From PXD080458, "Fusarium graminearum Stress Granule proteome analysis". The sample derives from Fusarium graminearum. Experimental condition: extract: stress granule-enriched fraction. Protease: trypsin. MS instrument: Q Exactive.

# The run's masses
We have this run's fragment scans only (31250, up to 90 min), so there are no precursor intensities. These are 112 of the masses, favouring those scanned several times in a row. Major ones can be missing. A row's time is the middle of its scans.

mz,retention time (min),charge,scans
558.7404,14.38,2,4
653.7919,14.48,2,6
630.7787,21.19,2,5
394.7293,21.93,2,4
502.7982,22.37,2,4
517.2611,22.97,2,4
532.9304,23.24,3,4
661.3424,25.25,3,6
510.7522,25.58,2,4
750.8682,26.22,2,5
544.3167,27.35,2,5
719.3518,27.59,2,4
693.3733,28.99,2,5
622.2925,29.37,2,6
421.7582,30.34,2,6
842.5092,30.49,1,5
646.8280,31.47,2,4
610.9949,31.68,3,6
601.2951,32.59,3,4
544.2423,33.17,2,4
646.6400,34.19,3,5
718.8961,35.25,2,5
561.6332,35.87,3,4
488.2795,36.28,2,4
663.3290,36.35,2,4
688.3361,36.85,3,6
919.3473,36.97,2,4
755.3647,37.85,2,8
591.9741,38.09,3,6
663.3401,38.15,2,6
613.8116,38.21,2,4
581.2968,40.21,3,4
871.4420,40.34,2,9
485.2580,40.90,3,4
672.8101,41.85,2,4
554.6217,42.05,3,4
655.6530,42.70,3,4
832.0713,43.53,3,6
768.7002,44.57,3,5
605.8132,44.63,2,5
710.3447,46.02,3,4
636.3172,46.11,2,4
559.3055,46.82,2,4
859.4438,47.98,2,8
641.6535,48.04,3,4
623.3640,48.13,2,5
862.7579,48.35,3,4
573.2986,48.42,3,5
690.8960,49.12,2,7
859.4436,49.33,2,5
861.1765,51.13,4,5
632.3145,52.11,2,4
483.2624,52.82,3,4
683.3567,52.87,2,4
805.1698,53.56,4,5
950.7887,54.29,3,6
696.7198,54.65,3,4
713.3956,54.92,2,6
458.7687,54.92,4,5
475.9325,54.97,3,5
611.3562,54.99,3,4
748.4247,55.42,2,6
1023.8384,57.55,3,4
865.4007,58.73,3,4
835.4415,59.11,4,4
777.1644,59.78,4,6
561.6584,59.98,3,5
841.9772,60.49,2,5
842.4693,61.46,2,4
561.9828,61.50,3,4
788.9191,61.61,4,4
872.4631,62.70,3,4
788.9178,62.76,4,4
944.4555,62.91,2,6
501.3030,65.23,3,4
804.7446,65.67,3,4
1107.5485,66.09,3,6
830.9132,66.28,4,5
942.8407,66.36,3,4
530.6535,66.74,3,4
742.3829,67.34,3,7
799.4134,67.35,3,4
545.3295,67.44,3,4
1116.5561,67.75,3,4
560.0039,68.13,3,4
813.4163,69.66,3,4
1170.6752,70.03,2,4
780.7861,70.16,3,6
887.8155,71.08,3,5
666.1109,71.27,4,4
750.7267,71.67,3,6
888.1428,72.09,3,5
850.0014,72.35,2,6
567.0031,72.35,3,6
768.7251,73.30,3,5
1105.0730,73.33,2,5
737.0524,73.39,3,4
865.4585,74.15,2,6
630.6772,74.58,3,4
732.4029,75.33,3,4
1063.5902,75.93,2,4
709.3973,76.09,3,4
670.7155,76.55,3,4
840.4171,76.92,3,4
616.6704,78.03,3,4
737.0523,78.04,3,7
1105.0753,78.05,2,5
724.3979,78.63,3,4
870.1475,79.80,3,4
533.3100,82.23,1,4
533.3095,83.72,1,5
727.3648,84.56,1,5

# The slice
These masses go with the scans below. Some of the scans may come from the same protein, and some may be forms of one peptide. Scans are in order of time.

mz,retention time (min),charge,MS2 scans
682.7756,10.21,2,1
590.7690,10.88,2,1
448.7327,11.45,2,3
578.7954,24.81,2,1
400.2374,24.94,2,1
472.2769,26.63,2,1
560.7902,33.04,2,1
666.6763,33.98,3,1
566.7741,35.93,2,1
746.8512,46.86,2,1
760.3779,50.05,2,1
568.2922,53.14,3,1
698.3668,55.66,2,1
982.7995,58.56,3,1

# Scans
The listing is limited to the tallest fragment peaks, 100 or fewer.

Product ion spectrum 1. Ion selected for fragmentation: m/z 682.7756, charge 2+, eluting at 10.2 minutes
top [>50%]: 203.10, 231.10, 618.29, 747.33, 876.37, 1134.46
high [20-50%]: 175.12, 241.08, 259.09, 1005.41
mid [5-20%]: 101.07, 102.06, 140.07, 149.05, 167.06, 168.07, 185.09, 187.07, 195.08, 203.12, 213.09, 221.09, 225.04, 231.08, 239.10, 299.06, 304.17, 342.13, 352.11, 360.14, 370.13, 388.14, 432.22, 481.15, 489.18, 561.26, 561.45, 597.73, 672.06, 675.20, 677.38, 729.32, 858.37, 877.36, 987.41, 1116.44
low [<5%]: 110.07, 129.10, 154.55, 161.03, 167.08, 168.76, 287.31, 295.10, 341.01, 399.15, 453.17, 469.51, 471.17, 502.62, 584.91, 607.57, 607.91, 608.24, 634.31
Peptide matches: {"TEEEEEGEQER": "99%"}
Ions assigned: y1 at 175.12, y2 at 304.17, y3 at 432.22, y4 at 561.26, y5 at 618.29, y6 at 747.33, y7 at 876.37, y8 at 1005.41, y9 at 1134.46, b2 at 231.10, b3 at 360.14, b4 at 489.18, y6-H2O at 729.32, y7-H2O at 858.37, y8-H2O at 987.41, y9-H2O at 1116.44, b2-H2O at 213.09, b3-H2O at 342.13, b4-H2O at 471.17, a2 at 203.10, int EG at 187.07, int EE-H2O at 241.08, int EE at 259.09, int EEE-H2O at 370.13, int EEE at 388.14, immonium Q at 101.07, immonium E at 102.06

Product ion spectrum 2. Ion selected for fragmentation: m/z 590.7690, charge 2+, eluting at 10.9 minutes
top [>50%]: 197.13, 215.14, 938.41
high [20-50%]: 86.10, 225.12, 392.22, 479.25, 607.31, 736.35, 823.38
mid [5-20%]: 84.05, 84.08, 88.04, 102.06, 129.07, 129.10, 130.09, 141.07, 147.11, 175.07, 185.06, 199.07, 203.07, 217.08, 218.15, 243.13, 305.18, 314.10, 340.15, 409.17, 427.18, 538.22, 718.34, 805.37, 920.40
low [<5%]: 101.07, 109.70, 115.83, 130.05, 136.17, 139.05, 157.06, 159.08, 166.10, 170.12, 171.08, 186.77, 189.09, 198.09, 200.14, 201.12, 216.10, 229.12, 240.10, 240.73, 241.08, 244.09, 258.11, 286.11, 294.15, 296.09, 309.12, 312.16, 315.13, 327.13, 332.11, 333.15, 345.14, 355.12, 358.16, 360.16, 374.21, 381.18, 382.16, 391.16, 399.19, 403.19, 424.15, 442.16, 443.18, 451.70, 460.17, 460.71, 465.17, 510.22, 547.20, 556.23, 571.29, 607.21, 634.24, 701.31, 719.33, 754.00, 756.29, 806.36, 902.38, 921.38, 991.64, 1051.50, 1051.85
Peptide matches: {"ELDSEQSSSAK": "99%"}
Ions assigned: y1 at 147.11, y2 at 218.15, y3 at 305.18, y4 at 392.22, y5 at 479.25, y6 at 607.31, y7 at 736.35, y8 at 823.38, y9 at 938.41, y10 at 1051.50, b2 at 243.13, b3 at 358.16, y1-H2O at 129.10, y1-NH3 at 130.09, y2-H2O at 200.14, y2-NH3 at 201.12, y4-H2O at 374.21, y7-H2O at 718.34, y7-NH3 at 719.33, y7-NH3 2+ at 360.16, y8-H2O at 805.37, y8-NH3 at 806.36, y8-H2O 2+ at 403.19, y9-H2O at 920.40, y9-NH3 at 921.38, y9-H2O 2+ at 460.71, b2-H2O at 225.12, b3-H2O at 340.15, b4-H2O at 427.18, b5-H2O at 556.23, a1 at 102.06, a2 at 215.14, int SA-H2O at 141.07, int SS-H2O at 157.06, int SA at 159.08, int SS at 175.07, int DS-H2O at 185.06, int SE-CO at 189.09, int QS-H2O at 198.09, int SE-H2O at 199.07, int DS at 203.07, int QS at 216.10, int SE at 217.08, int LD at 229.12, int EQ-H2O at 240.10, int EQ at 258.11, int DSE-H2O at 314.10, int SEQ-H2O at 327.13, int DSE at 332.11, int SEQ at 345.14, int DSEQ at 460.17, immonium E-H2O at 84.05, immonium K-NH3 at 84.08, immonium L/I at 86.10, immonium D at 88.04, immonium Q at 101.07

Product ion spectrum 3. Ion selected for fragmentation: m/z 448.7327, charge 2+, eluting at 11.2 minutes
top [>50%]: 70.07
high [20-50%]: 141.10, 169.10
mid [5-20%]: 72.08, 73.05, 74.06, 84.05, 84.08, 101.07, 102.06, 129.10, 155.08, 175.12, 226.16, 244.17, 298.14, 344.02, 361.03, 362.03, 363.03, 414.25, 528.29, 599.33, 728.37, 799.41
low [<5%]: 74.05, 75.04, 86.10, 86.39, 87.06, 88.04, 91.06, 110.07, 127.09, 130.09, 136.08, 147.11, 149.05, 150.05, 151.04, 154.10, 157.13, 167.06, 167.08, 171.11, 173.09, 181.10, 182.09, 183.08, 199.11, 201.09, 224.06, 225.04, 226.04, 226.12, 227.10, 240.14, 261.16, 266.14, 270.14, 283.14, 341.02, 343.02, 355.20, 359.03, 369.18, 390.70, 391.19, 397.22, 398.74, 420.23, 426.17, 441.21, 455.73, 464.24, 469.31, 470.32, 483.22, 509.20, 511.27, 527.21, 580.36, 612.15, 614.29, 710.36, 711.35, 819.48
Peptide matches: {"PAEANPAAR": "99%"}
Ions assigned: y1 at 175.12, y4 at 414.25, y5 at 528.29, y6 at 599.33, y7 at 728.37, y8 at 799.41, b2 at 169.10, b3 at 298.14, b4 at 369.18, b5 at 483.22, y4-NH3 at 397.22, y5-NH3 at 511.27, y7-H2O at 710.36, a2 at 141.10, a3 at 270.14, int AE-CO at 173.09, int AE-H2O at 183.08, int AE at 201.09, int PAA at 240.14, int ANP at 283.14, immonium P at 70.07, immonium E-H2O at 84.05, immonium N at 87.06, immonium E at 102.06

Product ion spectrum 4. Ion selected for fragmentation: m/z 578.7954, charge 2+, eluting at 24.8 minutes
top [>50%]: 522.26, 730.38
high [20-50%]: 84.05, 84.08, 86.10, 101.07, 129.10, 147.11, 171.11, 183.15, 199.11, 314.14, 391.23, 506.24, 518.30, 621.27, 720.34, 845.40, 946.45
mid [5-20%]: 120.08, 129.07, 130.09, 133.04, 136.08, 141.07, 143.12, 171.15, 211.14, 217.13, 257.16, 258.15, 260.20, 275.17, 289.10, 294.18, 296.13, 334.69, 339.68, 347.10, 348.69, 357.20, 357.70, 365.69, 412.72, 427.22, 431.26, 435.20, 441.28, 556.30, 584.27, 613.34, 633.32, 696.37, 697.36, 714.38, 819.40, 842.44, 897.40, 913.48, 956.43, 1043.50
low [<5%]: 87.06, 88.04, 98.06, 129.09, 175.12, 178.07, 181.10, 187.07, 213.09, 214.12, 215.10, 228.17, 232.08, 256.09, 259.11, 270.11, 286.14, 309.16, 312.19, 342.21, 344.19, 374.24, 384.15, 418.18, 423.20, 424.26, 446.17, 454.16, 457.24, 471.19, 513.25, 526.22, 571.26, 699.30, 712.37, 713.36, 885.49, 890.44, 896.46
Peptide matches: {"LPTDPDSGNLK": "99%"}
Ions assigned: y1 at 147.11, y2 at 260.20, y3 at 374.24, y4 at 431.26, y5 at 518.30, y6 at 633.32, y7 at 730.38, y7 2+ at 365.69, y8 at 845.40, y8 2+ at 423.20, y9 at 946.45, y10 at 1043.50, y10 2+ at 522.26, b2 at 211.14, b3 at 312.19, b4 at 427.22, b9 at 897.40, y1-H2O at 129.10, y1-NH3 at 130.09, y7-H2O at 712.37, y10-H2O 2+ at 513.25, b3-H2O at 294.18, a2 at 183.15, int SGN at 259.11, int PTD-H2O at 296.13, int PTD at 314.14, int PDSGN at 471.19, int PTDPD at 526.22, int PDSGNL at 584.27, immonium K-NH3 at 84.08, immonium L/I at 86.10, immonium N at 87.06, immonium D at 88.04
Looks chimeric with: KVNVDGTQAVVDAC[+57.0215]QK/3 at m/z 577.96, with b2 at 228.17, y2 at 275.17, b3 at 342.21, y3 at 435.20, b4 at 441.28, y4 at 506.24, b6 at 613.34, y5 at 621.27, b7 at 714.38, y6 at 720.34, b8 at 842.44, y8 at 890.44

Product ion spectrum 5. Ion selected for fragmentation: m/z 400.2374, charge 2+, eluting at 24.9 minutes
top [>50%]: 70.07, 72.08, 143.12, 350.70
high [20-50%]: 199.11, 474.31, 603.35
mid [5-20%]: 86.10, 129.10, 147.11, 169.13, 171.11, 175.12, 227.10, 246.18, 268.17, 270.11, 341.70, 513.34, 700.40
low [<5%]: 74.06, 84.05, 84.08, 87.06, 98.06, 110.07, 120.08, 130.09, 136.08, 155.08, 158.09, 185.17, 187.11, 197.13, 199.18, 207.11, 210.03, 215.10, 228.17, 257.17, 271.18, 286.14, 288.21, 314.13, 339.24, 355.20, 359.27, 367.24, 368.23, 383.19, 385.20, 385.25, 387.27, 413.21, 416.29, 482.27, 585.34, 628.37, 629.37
Peptide matches: {"VPESVLR": "99%"}
Ions assigned: y1 at 175.12, y2 at 288.21, y3 at 387.27, y4 at 474.31, y5 at 603.35, y6 at 700.40, y6 2+ at 350.70, b2 at 197.13, b4 at 413.21, y1-NH3 at 158.09, y2-NH3 at 271.18, y5-H2O at 585.34, y6-H2O 2+ at 341.70, a2 at 169.13, int SV at 187.11, int PE-CO at 199.11, int PE at 227.10, int PES at 314.13, immonium P at 70.07, immonium V at 72.08, immonium E-H2O at 84.05, immonium L/I at 86.10

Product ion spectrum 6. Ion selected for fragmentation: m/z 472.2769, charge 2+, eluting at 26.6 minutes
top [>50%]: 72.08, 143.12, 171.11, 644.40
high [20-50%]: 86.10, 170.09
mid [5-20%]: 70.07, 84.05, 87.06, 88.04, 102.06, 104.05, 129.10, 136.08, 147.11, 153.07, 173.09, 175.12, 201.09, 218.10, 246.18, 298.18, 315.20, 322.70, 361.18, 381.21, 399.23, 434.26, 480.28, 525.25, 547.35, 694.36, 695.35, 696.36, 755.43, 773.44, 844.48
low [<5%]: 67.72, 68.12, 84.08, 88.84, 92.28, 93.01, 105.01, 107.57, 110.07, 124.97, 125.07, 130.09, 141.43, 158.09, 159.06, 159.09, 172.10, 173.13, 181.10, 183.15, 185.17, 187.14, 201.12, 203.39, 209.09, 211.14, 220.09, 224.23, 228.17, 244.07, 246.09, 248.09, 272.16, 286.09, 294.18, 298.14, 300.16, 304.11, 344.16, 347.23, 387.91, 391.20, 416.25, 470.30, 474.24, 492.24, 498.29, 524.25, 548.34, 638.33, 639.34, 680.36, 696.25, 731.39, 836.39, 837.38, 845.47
Peptide matches: {"VAEPLSTVK": "99%"}
Ions assigned: y1 at 147.11, y2 at 246.18, y3 at 347.23, y4 at 434.26, y5 at 547.35, y6 at 644.40, y6 2+ at 322.70, y7 at 773.44, y8 at 844.48, b2 at 171.11, b3 at 300.16, y1-H2O at 129.10, y1-NH3 at 130.09, y2-H2O at 228.17, y4-H2O at 416.25, y7-H2O at 755.43, b7-H2O at 680.36, a2 at 143.12, a3 at 272.16, int AE-CO at 173.09, int LS-CO at 173.13, int PL-CO at 183.15, int AE at 201.09, int LS at 201.12, int PL at 211.14, int AEP at 298.14, int PLS at 298.18, int PLST at 399.23, int PLSTV at 498.29, immonium P at 70.07, immonium V at 72.08, immonium E-H2O at 84.05, immonium K-NH3 at 84.08, immonium L/I at 86.10, immonium E at 102.06

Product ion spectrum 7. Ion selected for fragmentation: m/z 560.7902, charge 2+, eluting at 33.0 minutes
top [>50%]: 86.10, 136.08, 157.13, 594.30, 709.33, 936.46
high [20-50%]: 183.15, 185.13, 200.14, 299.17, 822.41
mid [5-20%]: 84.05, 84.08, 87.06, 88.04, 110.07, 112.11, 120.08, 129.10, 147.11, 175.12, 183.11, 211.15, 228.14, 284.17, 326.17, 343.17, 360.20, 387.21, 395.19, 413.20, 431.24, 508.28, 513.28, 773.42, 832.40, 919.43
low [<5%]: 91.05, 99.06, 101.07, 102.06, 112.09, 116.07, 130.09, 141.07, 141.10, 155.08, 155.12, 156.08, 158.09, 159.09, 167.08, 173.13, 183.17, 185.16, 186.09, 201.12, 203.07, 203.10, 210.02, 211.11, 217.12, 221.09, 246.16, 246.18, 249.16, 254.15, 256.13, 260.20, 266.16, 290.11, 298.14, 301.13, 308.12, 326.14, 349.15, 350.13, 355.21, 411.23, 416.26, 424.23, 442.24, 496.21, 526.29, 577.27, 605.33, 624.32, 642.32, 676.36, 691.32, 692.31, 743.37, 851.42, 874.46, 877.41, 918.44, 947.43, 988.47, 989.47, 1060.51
Peptide matches: {"AINLDYANAR": "99%"}
Ions assigned: y1 at 175.12, y2 at 246.16, y3 at 360.20, y4 at 431.24, y5 at 594.30, y6 at 709.33, y7 at 822.41, y8 at 936.46, b2 at 185.13, b3 at 299.17, y1-NH3 at 158.09, y5-NH3 at 577.27, y6-H2O at 691.32, y6-NH3 at 692.31, y8-H2O at 918.44, y8-NH3 at 919.43, b7-H2O at 743.37, a2 at 157.13, int AN at 186.09, int IN-CO at 200.14, int IN at 228.14, int YAN at 349.15, int DYA at 350.13, immonium L/I at 86.10, immonium N at 87.06, immonium D at 88.04, immonium R-NH3 at 112.09, immonium Y at 136.08

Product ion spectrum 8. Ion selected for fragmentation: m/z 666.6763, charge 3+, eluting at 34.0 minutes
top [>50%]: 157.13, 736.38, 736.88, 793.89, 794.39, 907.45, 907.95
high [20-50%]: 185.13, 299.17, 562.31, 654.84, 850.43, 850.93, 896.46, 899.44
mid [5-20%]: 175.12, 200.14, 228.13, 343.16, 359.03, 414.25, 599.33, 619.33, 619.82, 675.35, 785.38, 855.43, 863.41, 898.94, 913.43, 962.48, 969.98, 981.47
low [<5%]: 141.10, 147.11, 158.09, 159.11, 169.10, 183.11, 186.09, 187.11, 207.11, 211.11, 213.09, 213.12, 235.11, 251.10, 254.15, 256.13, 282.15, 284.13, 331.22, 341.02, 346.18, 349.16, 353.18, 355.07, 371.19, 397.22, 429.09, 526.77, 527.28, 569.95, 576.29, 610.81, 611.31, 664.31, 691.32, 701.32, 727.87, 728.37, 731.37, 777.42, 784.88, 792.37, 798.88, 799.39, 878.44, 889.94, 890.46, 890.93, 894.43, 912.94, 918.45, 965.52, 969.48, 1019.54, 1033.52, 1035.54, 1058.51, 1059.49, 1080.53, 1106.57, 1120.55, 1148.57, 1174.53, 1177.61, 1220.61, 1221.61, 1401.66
Against scan 7, the neutral mass is about 877.44 Da heavier. Shared peaks include scan 7's b2, b3 and y1.
Peptide matches: {"AINLDYANARPAEANPAAR": "99%"}
Ions assigned: y1 at 175.12, y4 at 414.25, y6 at 599.33, y7 at 728.37, y9 at 896.46, y11 2+ at 562.31, y12 2+ at 619.33, y13 2+ at 654.84, y14 2+ at 736.38, y15 2+ at 793.89, y16 2+ at 850.43, y17 2+ at 907.45, b2 at 185.13, b3 at 299.17, b5 at 527.28, y1-NH3 at 158.09, y4-NH3 at 397.22, y9-H2O at 878.44, y10-NH3 at 1035.54, y11-NH3 at 1106.57, y12-NH3 at 1220.61, y12-NH3 2+ at 610.81, y14-NH3 2+ at 727.87, y15-H2O 2+ at 784.88, y15-NH3 2+ at 785.38, y17-NH3 2+ at 898.94, b3-NH3 at 282.15, a2 at 157.13, int PA-CO at 141.10, int PA at 169.10, int AN at 186.09, int IN-CO at 200.14, int YA-CO at 207.11, int IN at 228.13, int YA at 235.11, int NLD at 343.16, y12 2+ isotope at 619.82, y14 2+ isotope at 736.88, y15 2+ isotope at 794.39, y16 2+ isotope at 850.93, y17-NH3 2+ isotope at 899.44, y17 2+ isotope at 907.95, y12-NH3 isotope at 1221.61

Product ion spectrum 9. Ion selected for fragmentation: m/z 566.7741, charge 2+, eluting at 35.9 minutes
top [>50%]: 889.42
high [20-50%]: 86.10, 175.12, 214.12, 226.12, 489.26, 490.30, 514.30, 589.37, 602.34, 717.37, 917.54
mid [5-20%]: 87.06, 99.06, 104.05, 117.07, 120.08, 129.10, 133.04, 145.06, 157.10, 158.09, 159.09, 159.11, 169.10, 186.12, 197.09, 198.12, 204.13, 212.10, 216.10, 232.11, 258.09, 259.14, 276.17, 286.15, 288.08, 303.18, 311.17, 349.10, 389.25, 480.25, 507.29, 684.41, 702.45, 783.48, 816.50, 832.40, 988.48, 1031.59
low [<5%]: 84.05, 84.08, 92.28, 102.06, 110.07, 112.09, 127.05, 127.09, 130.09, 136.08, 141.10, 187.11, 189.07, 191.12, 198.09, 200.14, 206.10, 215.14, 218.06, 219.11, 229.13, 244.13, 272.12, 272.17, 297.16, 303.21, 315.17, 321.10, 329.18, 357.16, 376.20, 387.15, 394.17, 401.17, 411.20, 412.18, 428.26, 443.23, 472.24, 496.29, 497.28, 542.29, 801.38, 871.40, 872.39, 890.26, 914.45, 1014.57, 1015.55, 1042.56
Peptide matches: {"GSVGDDLWQR": "99%"}
Ions assigned: y1 at 175.12, y2 at 303.18, y3 at 489.26, y4 at 602.34, y5 at 717.37, y6 at 832.40, y7 at 889.42, y8 at 988.48, b2 at 145.06, b3 at 244.13, y1-NH3 at 158.09, y2-NH3 at 286.15, y3-NH3 at 472.24, y7-H2O at 871.40, y7-NH3 at 872.39, b2-H2O at 127.05, b3-H2O at 226.12, a2 at 117.07, int VGD at 272.12, int GDD at 288.08, int VGDD at 387.15, int GDDL at 401.17, immonium Q-NH3 at 84.05, immonium L/I at 86.10, immonium R-NH3 at 112.09, immonium W at 159.09
Looks chimeric with: VNTNIVTLTR/2 at m/z 565.83, with b2 at 214.12, y2 at 276.17, b3 at 315.17, y3 at 389.25, y4 at 490.30, y5 at 589.37, y6 at 702.45, y7 at 816.50, y8 at 917.54, y9 at 1031.59

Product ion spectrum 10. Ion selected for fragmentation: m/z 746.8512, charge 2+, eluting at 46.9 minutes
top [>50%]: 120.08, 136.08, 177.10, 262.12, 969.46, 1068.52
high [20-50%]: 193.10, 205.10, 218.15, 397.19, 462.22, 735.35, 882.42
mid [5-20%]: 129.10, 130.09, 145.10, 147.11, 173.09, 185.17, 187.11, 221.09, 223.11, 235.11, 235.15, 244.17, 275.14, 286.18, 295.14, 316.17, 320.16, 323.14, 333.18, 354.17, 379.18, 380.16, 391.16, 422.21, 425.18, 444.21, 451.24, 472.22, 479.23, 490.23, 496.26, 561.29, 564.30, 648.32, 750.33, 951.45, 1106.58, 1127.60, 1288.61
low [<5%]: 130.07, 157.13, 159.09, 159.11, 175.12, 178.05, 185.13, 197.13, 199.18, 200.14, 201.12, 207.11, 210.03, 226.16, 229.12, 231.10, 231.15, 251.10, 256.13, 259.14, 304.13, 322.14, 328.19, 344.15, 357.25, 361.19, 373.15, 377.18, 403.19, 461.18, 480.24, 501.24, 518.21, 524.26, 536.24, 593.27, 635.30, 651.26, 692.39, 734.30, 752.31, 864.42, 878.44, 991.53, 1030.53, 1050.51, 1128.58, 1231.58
Peptide matches: {"GFGYVSFSSVEDAK": "99%"}
Ions assigned: y1 at 147.11, y2 at 218.15, y3 at 333.18, y4 at 462.22, y5 at 561.29, y6 at 648.32, y7 at 735.35, y8 at 882.42, y9 at 969.46, y10 at 1068.52, y12 at 1288.61, b2 at 205.10, b3 at 262.12, b4 at 425.18, b5 at 524.26, y1-H2O at 129.10, y1-NH3 at 130.09, y2-H2O at 200.14, y2-NH3 at 201.12, y4-H2O at 444.21, y8-H2O at 864.42, y9-H2O at 951.45, y10-H2O at 1050.51, b6-H2O at 593.27, a2 at 177.10, a4 at 397.19, a5 at 496.26, int VS-CO at 159.11, int VS at 187.11, int GY-CO at 193.10, int SF-CO at 207.11, int GY at 221.09, int VE at 229.12, int SF at 235.11, int SFS-H2O at 304.13, int GYV at 320.16, int SFS at 322.14, int VED at 344.15, immonium F at 120.08, immonium Y at 136.08

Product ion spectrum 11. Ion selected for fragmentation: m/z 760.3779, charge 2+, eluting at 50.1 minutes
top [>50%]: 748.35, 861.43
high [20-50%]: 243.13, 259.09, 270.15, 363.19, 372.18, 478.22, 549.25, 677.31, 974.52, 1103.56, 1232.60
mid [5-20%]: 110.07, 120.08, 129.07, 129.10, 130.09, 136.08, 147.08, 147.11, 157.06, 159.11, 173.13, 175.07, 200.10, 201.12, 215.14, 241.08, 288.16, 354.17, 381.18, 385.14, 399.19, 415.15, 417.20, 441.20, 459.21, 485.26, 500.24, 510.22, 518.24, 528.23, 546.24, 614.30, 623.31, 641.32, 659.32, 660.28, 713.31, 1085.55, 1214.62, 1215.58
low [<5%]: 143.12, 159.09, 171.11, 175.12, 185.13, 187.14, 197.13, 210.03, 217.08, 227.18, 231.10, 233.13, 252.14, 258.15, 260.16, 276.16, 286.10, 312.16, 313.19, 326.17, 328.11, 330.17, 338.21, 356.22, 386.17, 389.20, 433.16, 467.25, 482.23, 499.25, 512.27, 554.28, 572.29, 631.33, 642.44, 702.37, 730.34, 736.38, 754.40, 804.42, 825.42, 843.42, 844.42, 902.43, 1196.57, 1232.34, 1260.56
Peptide matches: {"SSIEEILAQADSEK": "99%"}
Ions assigned: y1 at 147.11, y2 at 276.16, y3 at 363.19, y4 at 478.22, y5 at 549.25, y6 at 677.31, y7 at 748.35, y8 at 861.43, y9 at 974.52, y10 at 1103.56, y11 at 1232.60, b2 at 175.07, b3 at 288.16, b4 at 417.20, b5 at 546.24, y1-H2O at 129.10, y1-NH3 at 130.09, y2-H2O at 258.15, y6-NH3 at 660.28, y7-H2O at 730.34, y8-H2O at 843.42, y10-H2O at 1085.55, y11-NH3 at 1215.58, b2-H2O at 157.06, b3-H2O at 270.15, b4-H2O at 399.19, b5-H2O at 528.23, b6-H2O at 641.32, b7-H2O at 754.40, a2 at 147.08, a3 at 260.16, a4 at 389.20, a5 at 518.24, int SI-CO at 173.13, int LA at 185.13, int AQ at 200.10, int SI at 201.12, int IE-CO at 215.14, int SE at 217.08, int IL at 227.18, int EE-CO at 231.10, int EE-H2O at 241.08, int IE at 243.13, int EE at 259.09, int SIE-H2O at 312.16, int LAQ at 313.19, int SIE at 330.17, int EIL-H2O at 338.21, int IEE-H2O at 354.17, int EIL at 356.22, int IEE at 372.18, int AQAD at 386.17, int SIEE at 459.21, int IEEI at 485.26

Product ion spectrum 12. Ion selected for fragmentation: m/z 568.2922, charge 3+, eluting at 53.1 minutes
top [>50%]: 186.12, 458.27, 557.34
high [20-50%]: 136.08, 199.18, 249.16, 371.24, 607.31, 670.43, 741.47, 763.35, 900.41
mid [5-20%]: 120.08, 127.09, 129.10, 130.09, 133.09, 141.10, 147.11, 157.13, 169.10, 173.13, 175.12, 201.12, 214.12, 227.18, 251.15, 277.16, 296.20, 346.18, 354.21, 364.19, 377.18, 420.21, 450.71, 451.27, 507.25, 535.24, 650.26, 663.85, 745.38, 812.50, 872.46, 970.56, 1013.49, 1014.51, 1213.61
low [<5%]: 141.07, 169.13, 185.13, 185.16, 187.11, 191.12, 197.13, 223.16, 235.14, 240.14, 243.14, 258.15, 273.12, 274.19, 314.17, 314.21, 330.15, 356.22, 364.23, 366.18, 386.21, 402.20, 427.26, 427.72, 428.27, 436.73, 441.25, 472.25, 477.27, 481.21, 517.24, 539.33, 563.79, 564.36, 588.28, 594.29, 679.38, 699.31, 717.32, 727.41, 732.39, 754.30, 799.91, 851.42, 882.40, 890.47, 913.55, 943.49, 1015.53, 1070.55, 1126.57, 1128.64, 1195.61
Peptide matches: {"NVYLSLLHLDDGSEK": "99%"}
Ions assigned: y1 at 147.11, y4 at 420.21, y5 at 535.24, y6 at 650.26, y7 at 763.35, y8 at 900.41, y8 2+ at 450.71, y9 at 1013.49, y9 2+ at 507.25, y10 at 1126.57, y10 2+ at 563.79, y11 at 1213.61, y11 2+ at 607.31, y12 2+ at 663.85, y13 2+ at 745.38, b2 at 214.12, b3 at 377.18, y1-H2O at 129.10, y1-NH3 at 130.09, y2-H2O at 258.15, y4-H2O at 402.20, y8-H2O at 882.40, y11-H2O at 1195.61, a2 at 186.12, int LSL-H2O at 296.20, int LSL at 314.21, int YLS-H2O at 346.18, int YLS at 364.19, int LLH at 364.23, int HLD at 366.18, int SLLH at 451.27, int YLSL at 477.27, int HLDD at 481.21, immonium Y at 136.08
Looks chimeric with: LLEAFGTGTAAIVSPVR/3 at m/z 567.99, with y1 at 175.12, b2 at 227.18, y2 at 274.19, b3 at 356.22, y3 at 371.24, b4 at 427.26, y4 at 458.27, y5 at 557.34, y6 at 670.43, b7 at 732.39, y7 at 741.47, y8 at 812.50, b9 at 890.47, y9 at 913.55, y10 at 970.56, y12 at 1128.64

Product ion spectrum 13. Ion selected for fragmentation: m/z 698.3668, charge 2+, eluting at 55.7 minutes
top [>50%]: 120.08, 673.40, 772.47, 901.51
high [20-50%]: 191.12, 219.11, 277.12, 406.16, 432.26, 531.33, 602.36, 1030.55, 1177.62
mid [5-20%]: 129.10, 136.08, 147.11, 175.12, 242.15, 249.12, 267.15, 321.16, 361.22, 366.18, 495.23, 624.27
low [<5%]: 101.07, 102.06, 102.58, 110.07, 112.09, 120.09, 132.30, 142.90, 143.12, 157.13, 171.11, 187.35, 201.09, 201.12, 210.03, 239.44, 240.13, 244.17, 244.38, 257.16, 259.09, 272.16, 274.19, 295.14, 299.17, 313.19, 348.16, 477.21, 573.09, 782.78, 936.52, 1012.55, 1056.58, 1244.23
Peptide matches: {"AFFEEVAAVASVR": "99%"}
Ions assigned: y1 at 175.12, y2 at 274.19, y3 at 361.22, y4 at 432.26, y5 at 531.33, y6 at 602.36, y7 at 673.40, y8 at 772.47, y9 at 901.51, y10 at 1030.55, y11 at 1177.62, b2 at 219.11, b3 at 366.18, b4 at 495.23, b5 at 624.27, y2-NH3 at 257.16, y10-H2O at 1012.55, a2 at 191.12, int VA-CO at 143.12, int VA at 171.11, int VAA at 242.15, int FE-CO at 249.12, int EE at 259.09, int FF-CO at 267.15, int FE at 277.12, int FF at 295.14, int AAVA at 313.19, int FEE at 406.16, immonium E at 102.06, immonium R-NH3 at 112.09, immonium F at 120.08

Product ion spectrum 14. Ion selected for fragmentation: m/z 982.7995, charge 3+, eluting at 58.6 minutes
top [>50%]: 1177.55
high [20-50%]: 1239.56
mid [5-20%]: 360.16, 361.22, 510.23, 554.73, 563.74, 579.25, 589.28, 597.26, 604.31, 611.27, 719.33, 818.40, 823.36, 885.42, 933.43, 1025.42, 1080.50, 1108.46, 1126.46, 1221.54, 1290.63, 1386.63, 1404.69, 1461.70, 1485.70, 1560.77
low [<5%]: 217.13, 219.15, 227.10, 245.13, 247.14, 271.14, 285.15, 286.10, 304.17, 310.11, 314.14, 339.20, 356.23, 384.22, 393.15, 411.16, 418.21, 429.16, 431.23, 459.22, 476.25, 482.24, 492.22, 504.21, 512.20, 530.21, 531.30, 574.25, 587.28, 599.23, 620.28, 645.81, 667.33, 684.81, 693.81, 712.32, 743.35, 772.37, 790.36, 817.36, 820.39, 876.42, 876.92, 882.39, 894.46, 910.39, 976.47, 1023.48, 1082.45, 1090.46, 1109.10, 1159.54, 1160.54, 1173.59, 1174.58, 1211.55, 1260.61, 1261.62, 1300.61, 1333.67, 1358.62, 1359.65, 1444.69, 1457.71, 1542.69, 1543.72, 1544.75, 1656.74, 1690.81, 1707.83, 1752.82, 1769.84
Peptide matches: {"HGDTVSPESDTLFVGNLPFDVDQDSVR": "99%"}
Ions assigned: y3 at 361.22, y4 at 476.25, y5 at 604.31, y6 at 719.33, y7 at 818.40, y8 at 933.43, y9 at 1080.50, y10 at 1177.55, y10 2+ at 589.28, y11 at 1290.63, y11 2+ at 645.81, y12 at 1404.69, y13 at 1461.70, y14 at 1560.77, y15 at 1707.83, b3 at 310.11, b4 at 411.16, b5 at 510.23, b6 at 597.26, b8 at 823.36, b9 at 910.39, b10 at 1025.42, b11 at 1126.46, b11 2+ at 563.74, b12 at 1239.56, b12 2+ at 620.28, b13 at 1386.63, b13 2+ at 693.81, b14 at 1485.70, b14 2+ at 743.35, b15 at 1542.69, b16 at 1656.74, b17 at 1769.84, b17 2+ at 885.42, y4-NH3 at 459.22, y5-NH3 at 587.28, y10-H2O at 1159.54, y10-NH3 at 1160.54, y13-NH3 at 1444.69, y14-NH3 at 1543.72, y14-NH3 2+ at 772.37, y15-NH3 at 1690.81, b4-H2O at 393.15, b5-H2O at 492.22, b6-H2O at 579.25, b10-H2O 2+ at 504.21, b11-H2O at 1108.46, b11-H2O 2+ at 554.73, b12-H2O at 1221.54, b12-H2O 2+ at 611.27, b13-H2O 2+ at 684.81, b17-NH3 at 1752.82, b17-H2O 2+ at 876.42, b17-NH3 2+ at 876.92, a5 at 482.24, a9 at 882.39, a12 at 1211.55, a13 at 1358.62, int PF-CO at 217.13, int FV-CO at 219.15, int PE at 227.10, int PF at 245.13, int FV at 247.14, int VGN at 271.14, int GNL at 285.15, int FVG at 304.17, int SPE at 314.14, int PFD at 360.16, int VGNL at 384.22, int FVGN at 418.21, int PESD at 429.16, int PESDT at 530.21, int PFDVD at 574.25

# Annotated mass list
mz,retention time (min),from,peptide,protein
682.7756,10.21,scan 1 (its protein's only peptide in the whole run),TEEEEEGEQER,non-specific serine/threonine protein kinase (A0A4V6J889) (rests on one peptide)
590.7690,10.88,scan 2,ELDSEQSSSAK,"Chromosome 1, complete genome (I1RCB2)"
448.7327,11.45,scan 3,PAEANPAAR,RRM domain-containing protein (A0A2H3G6G4)
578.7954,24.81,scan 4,LPTDPDSGNLK,RRM domain-containing protein (A0A2H3G6G4)
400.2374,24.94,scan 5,VPESVLR,"Chromosome 1, complete genome (I1RCB2)"
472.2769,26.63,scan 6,VAEPLSTVK,RRM domain-containing protein (A0A2H3G6G4)
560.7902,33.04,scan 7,AINLDYANAR,RRM domain-containing protein (A0A2H3G6G4)
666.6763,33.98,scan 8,AINLDYANARPAEANPAAR,RRM domain-containing protein (A0A2H3G6G4)
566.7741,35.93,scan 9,GSVGDDLWQR,"Chromosome 1, complete genome (I1RCB2)"
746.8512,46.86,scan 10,GFGYVSFSSVEDAK,RRM domain-containing protein (A0A2H3G6G4)
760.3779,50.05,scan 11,SSIEEILAQADSEK,"Chromosome 1, complete genome (I1RCB2)"
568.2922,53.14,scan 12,NVYLSLLHLDDGSEK,"Chromosome 1, complete genome (I1RCB2)"
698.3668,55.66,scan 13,AFFEEVAAVASVR,RRM domain-containing protein (A0A2H3G6G4)
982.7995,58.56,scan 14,HGDTVSPESDTLFVGNLPFDVDQDSVR,RRM domain-containing protein (A0A2H3G6G4)

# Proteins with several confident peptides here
- Scans 2, 5, 9, 11 and 12: 5 peptides of Chromosome 1, complete genome (FG01215.1, I1RCB2, Gibberella zeae). These scans cover residues 51-65, 69-75, 106-115, 160-173 and 190-200 of its 215 residues.
- Scans 3, 4, 6, 7, 8, 10, 13 and 14: 8 peptides of RRM domain-containing protein (FUG_LOCUS257890, A0A2H3G6G4, Gibberella zeae). These scans cover residues 14-22, 307-325 and 333-397 of its 499 residues.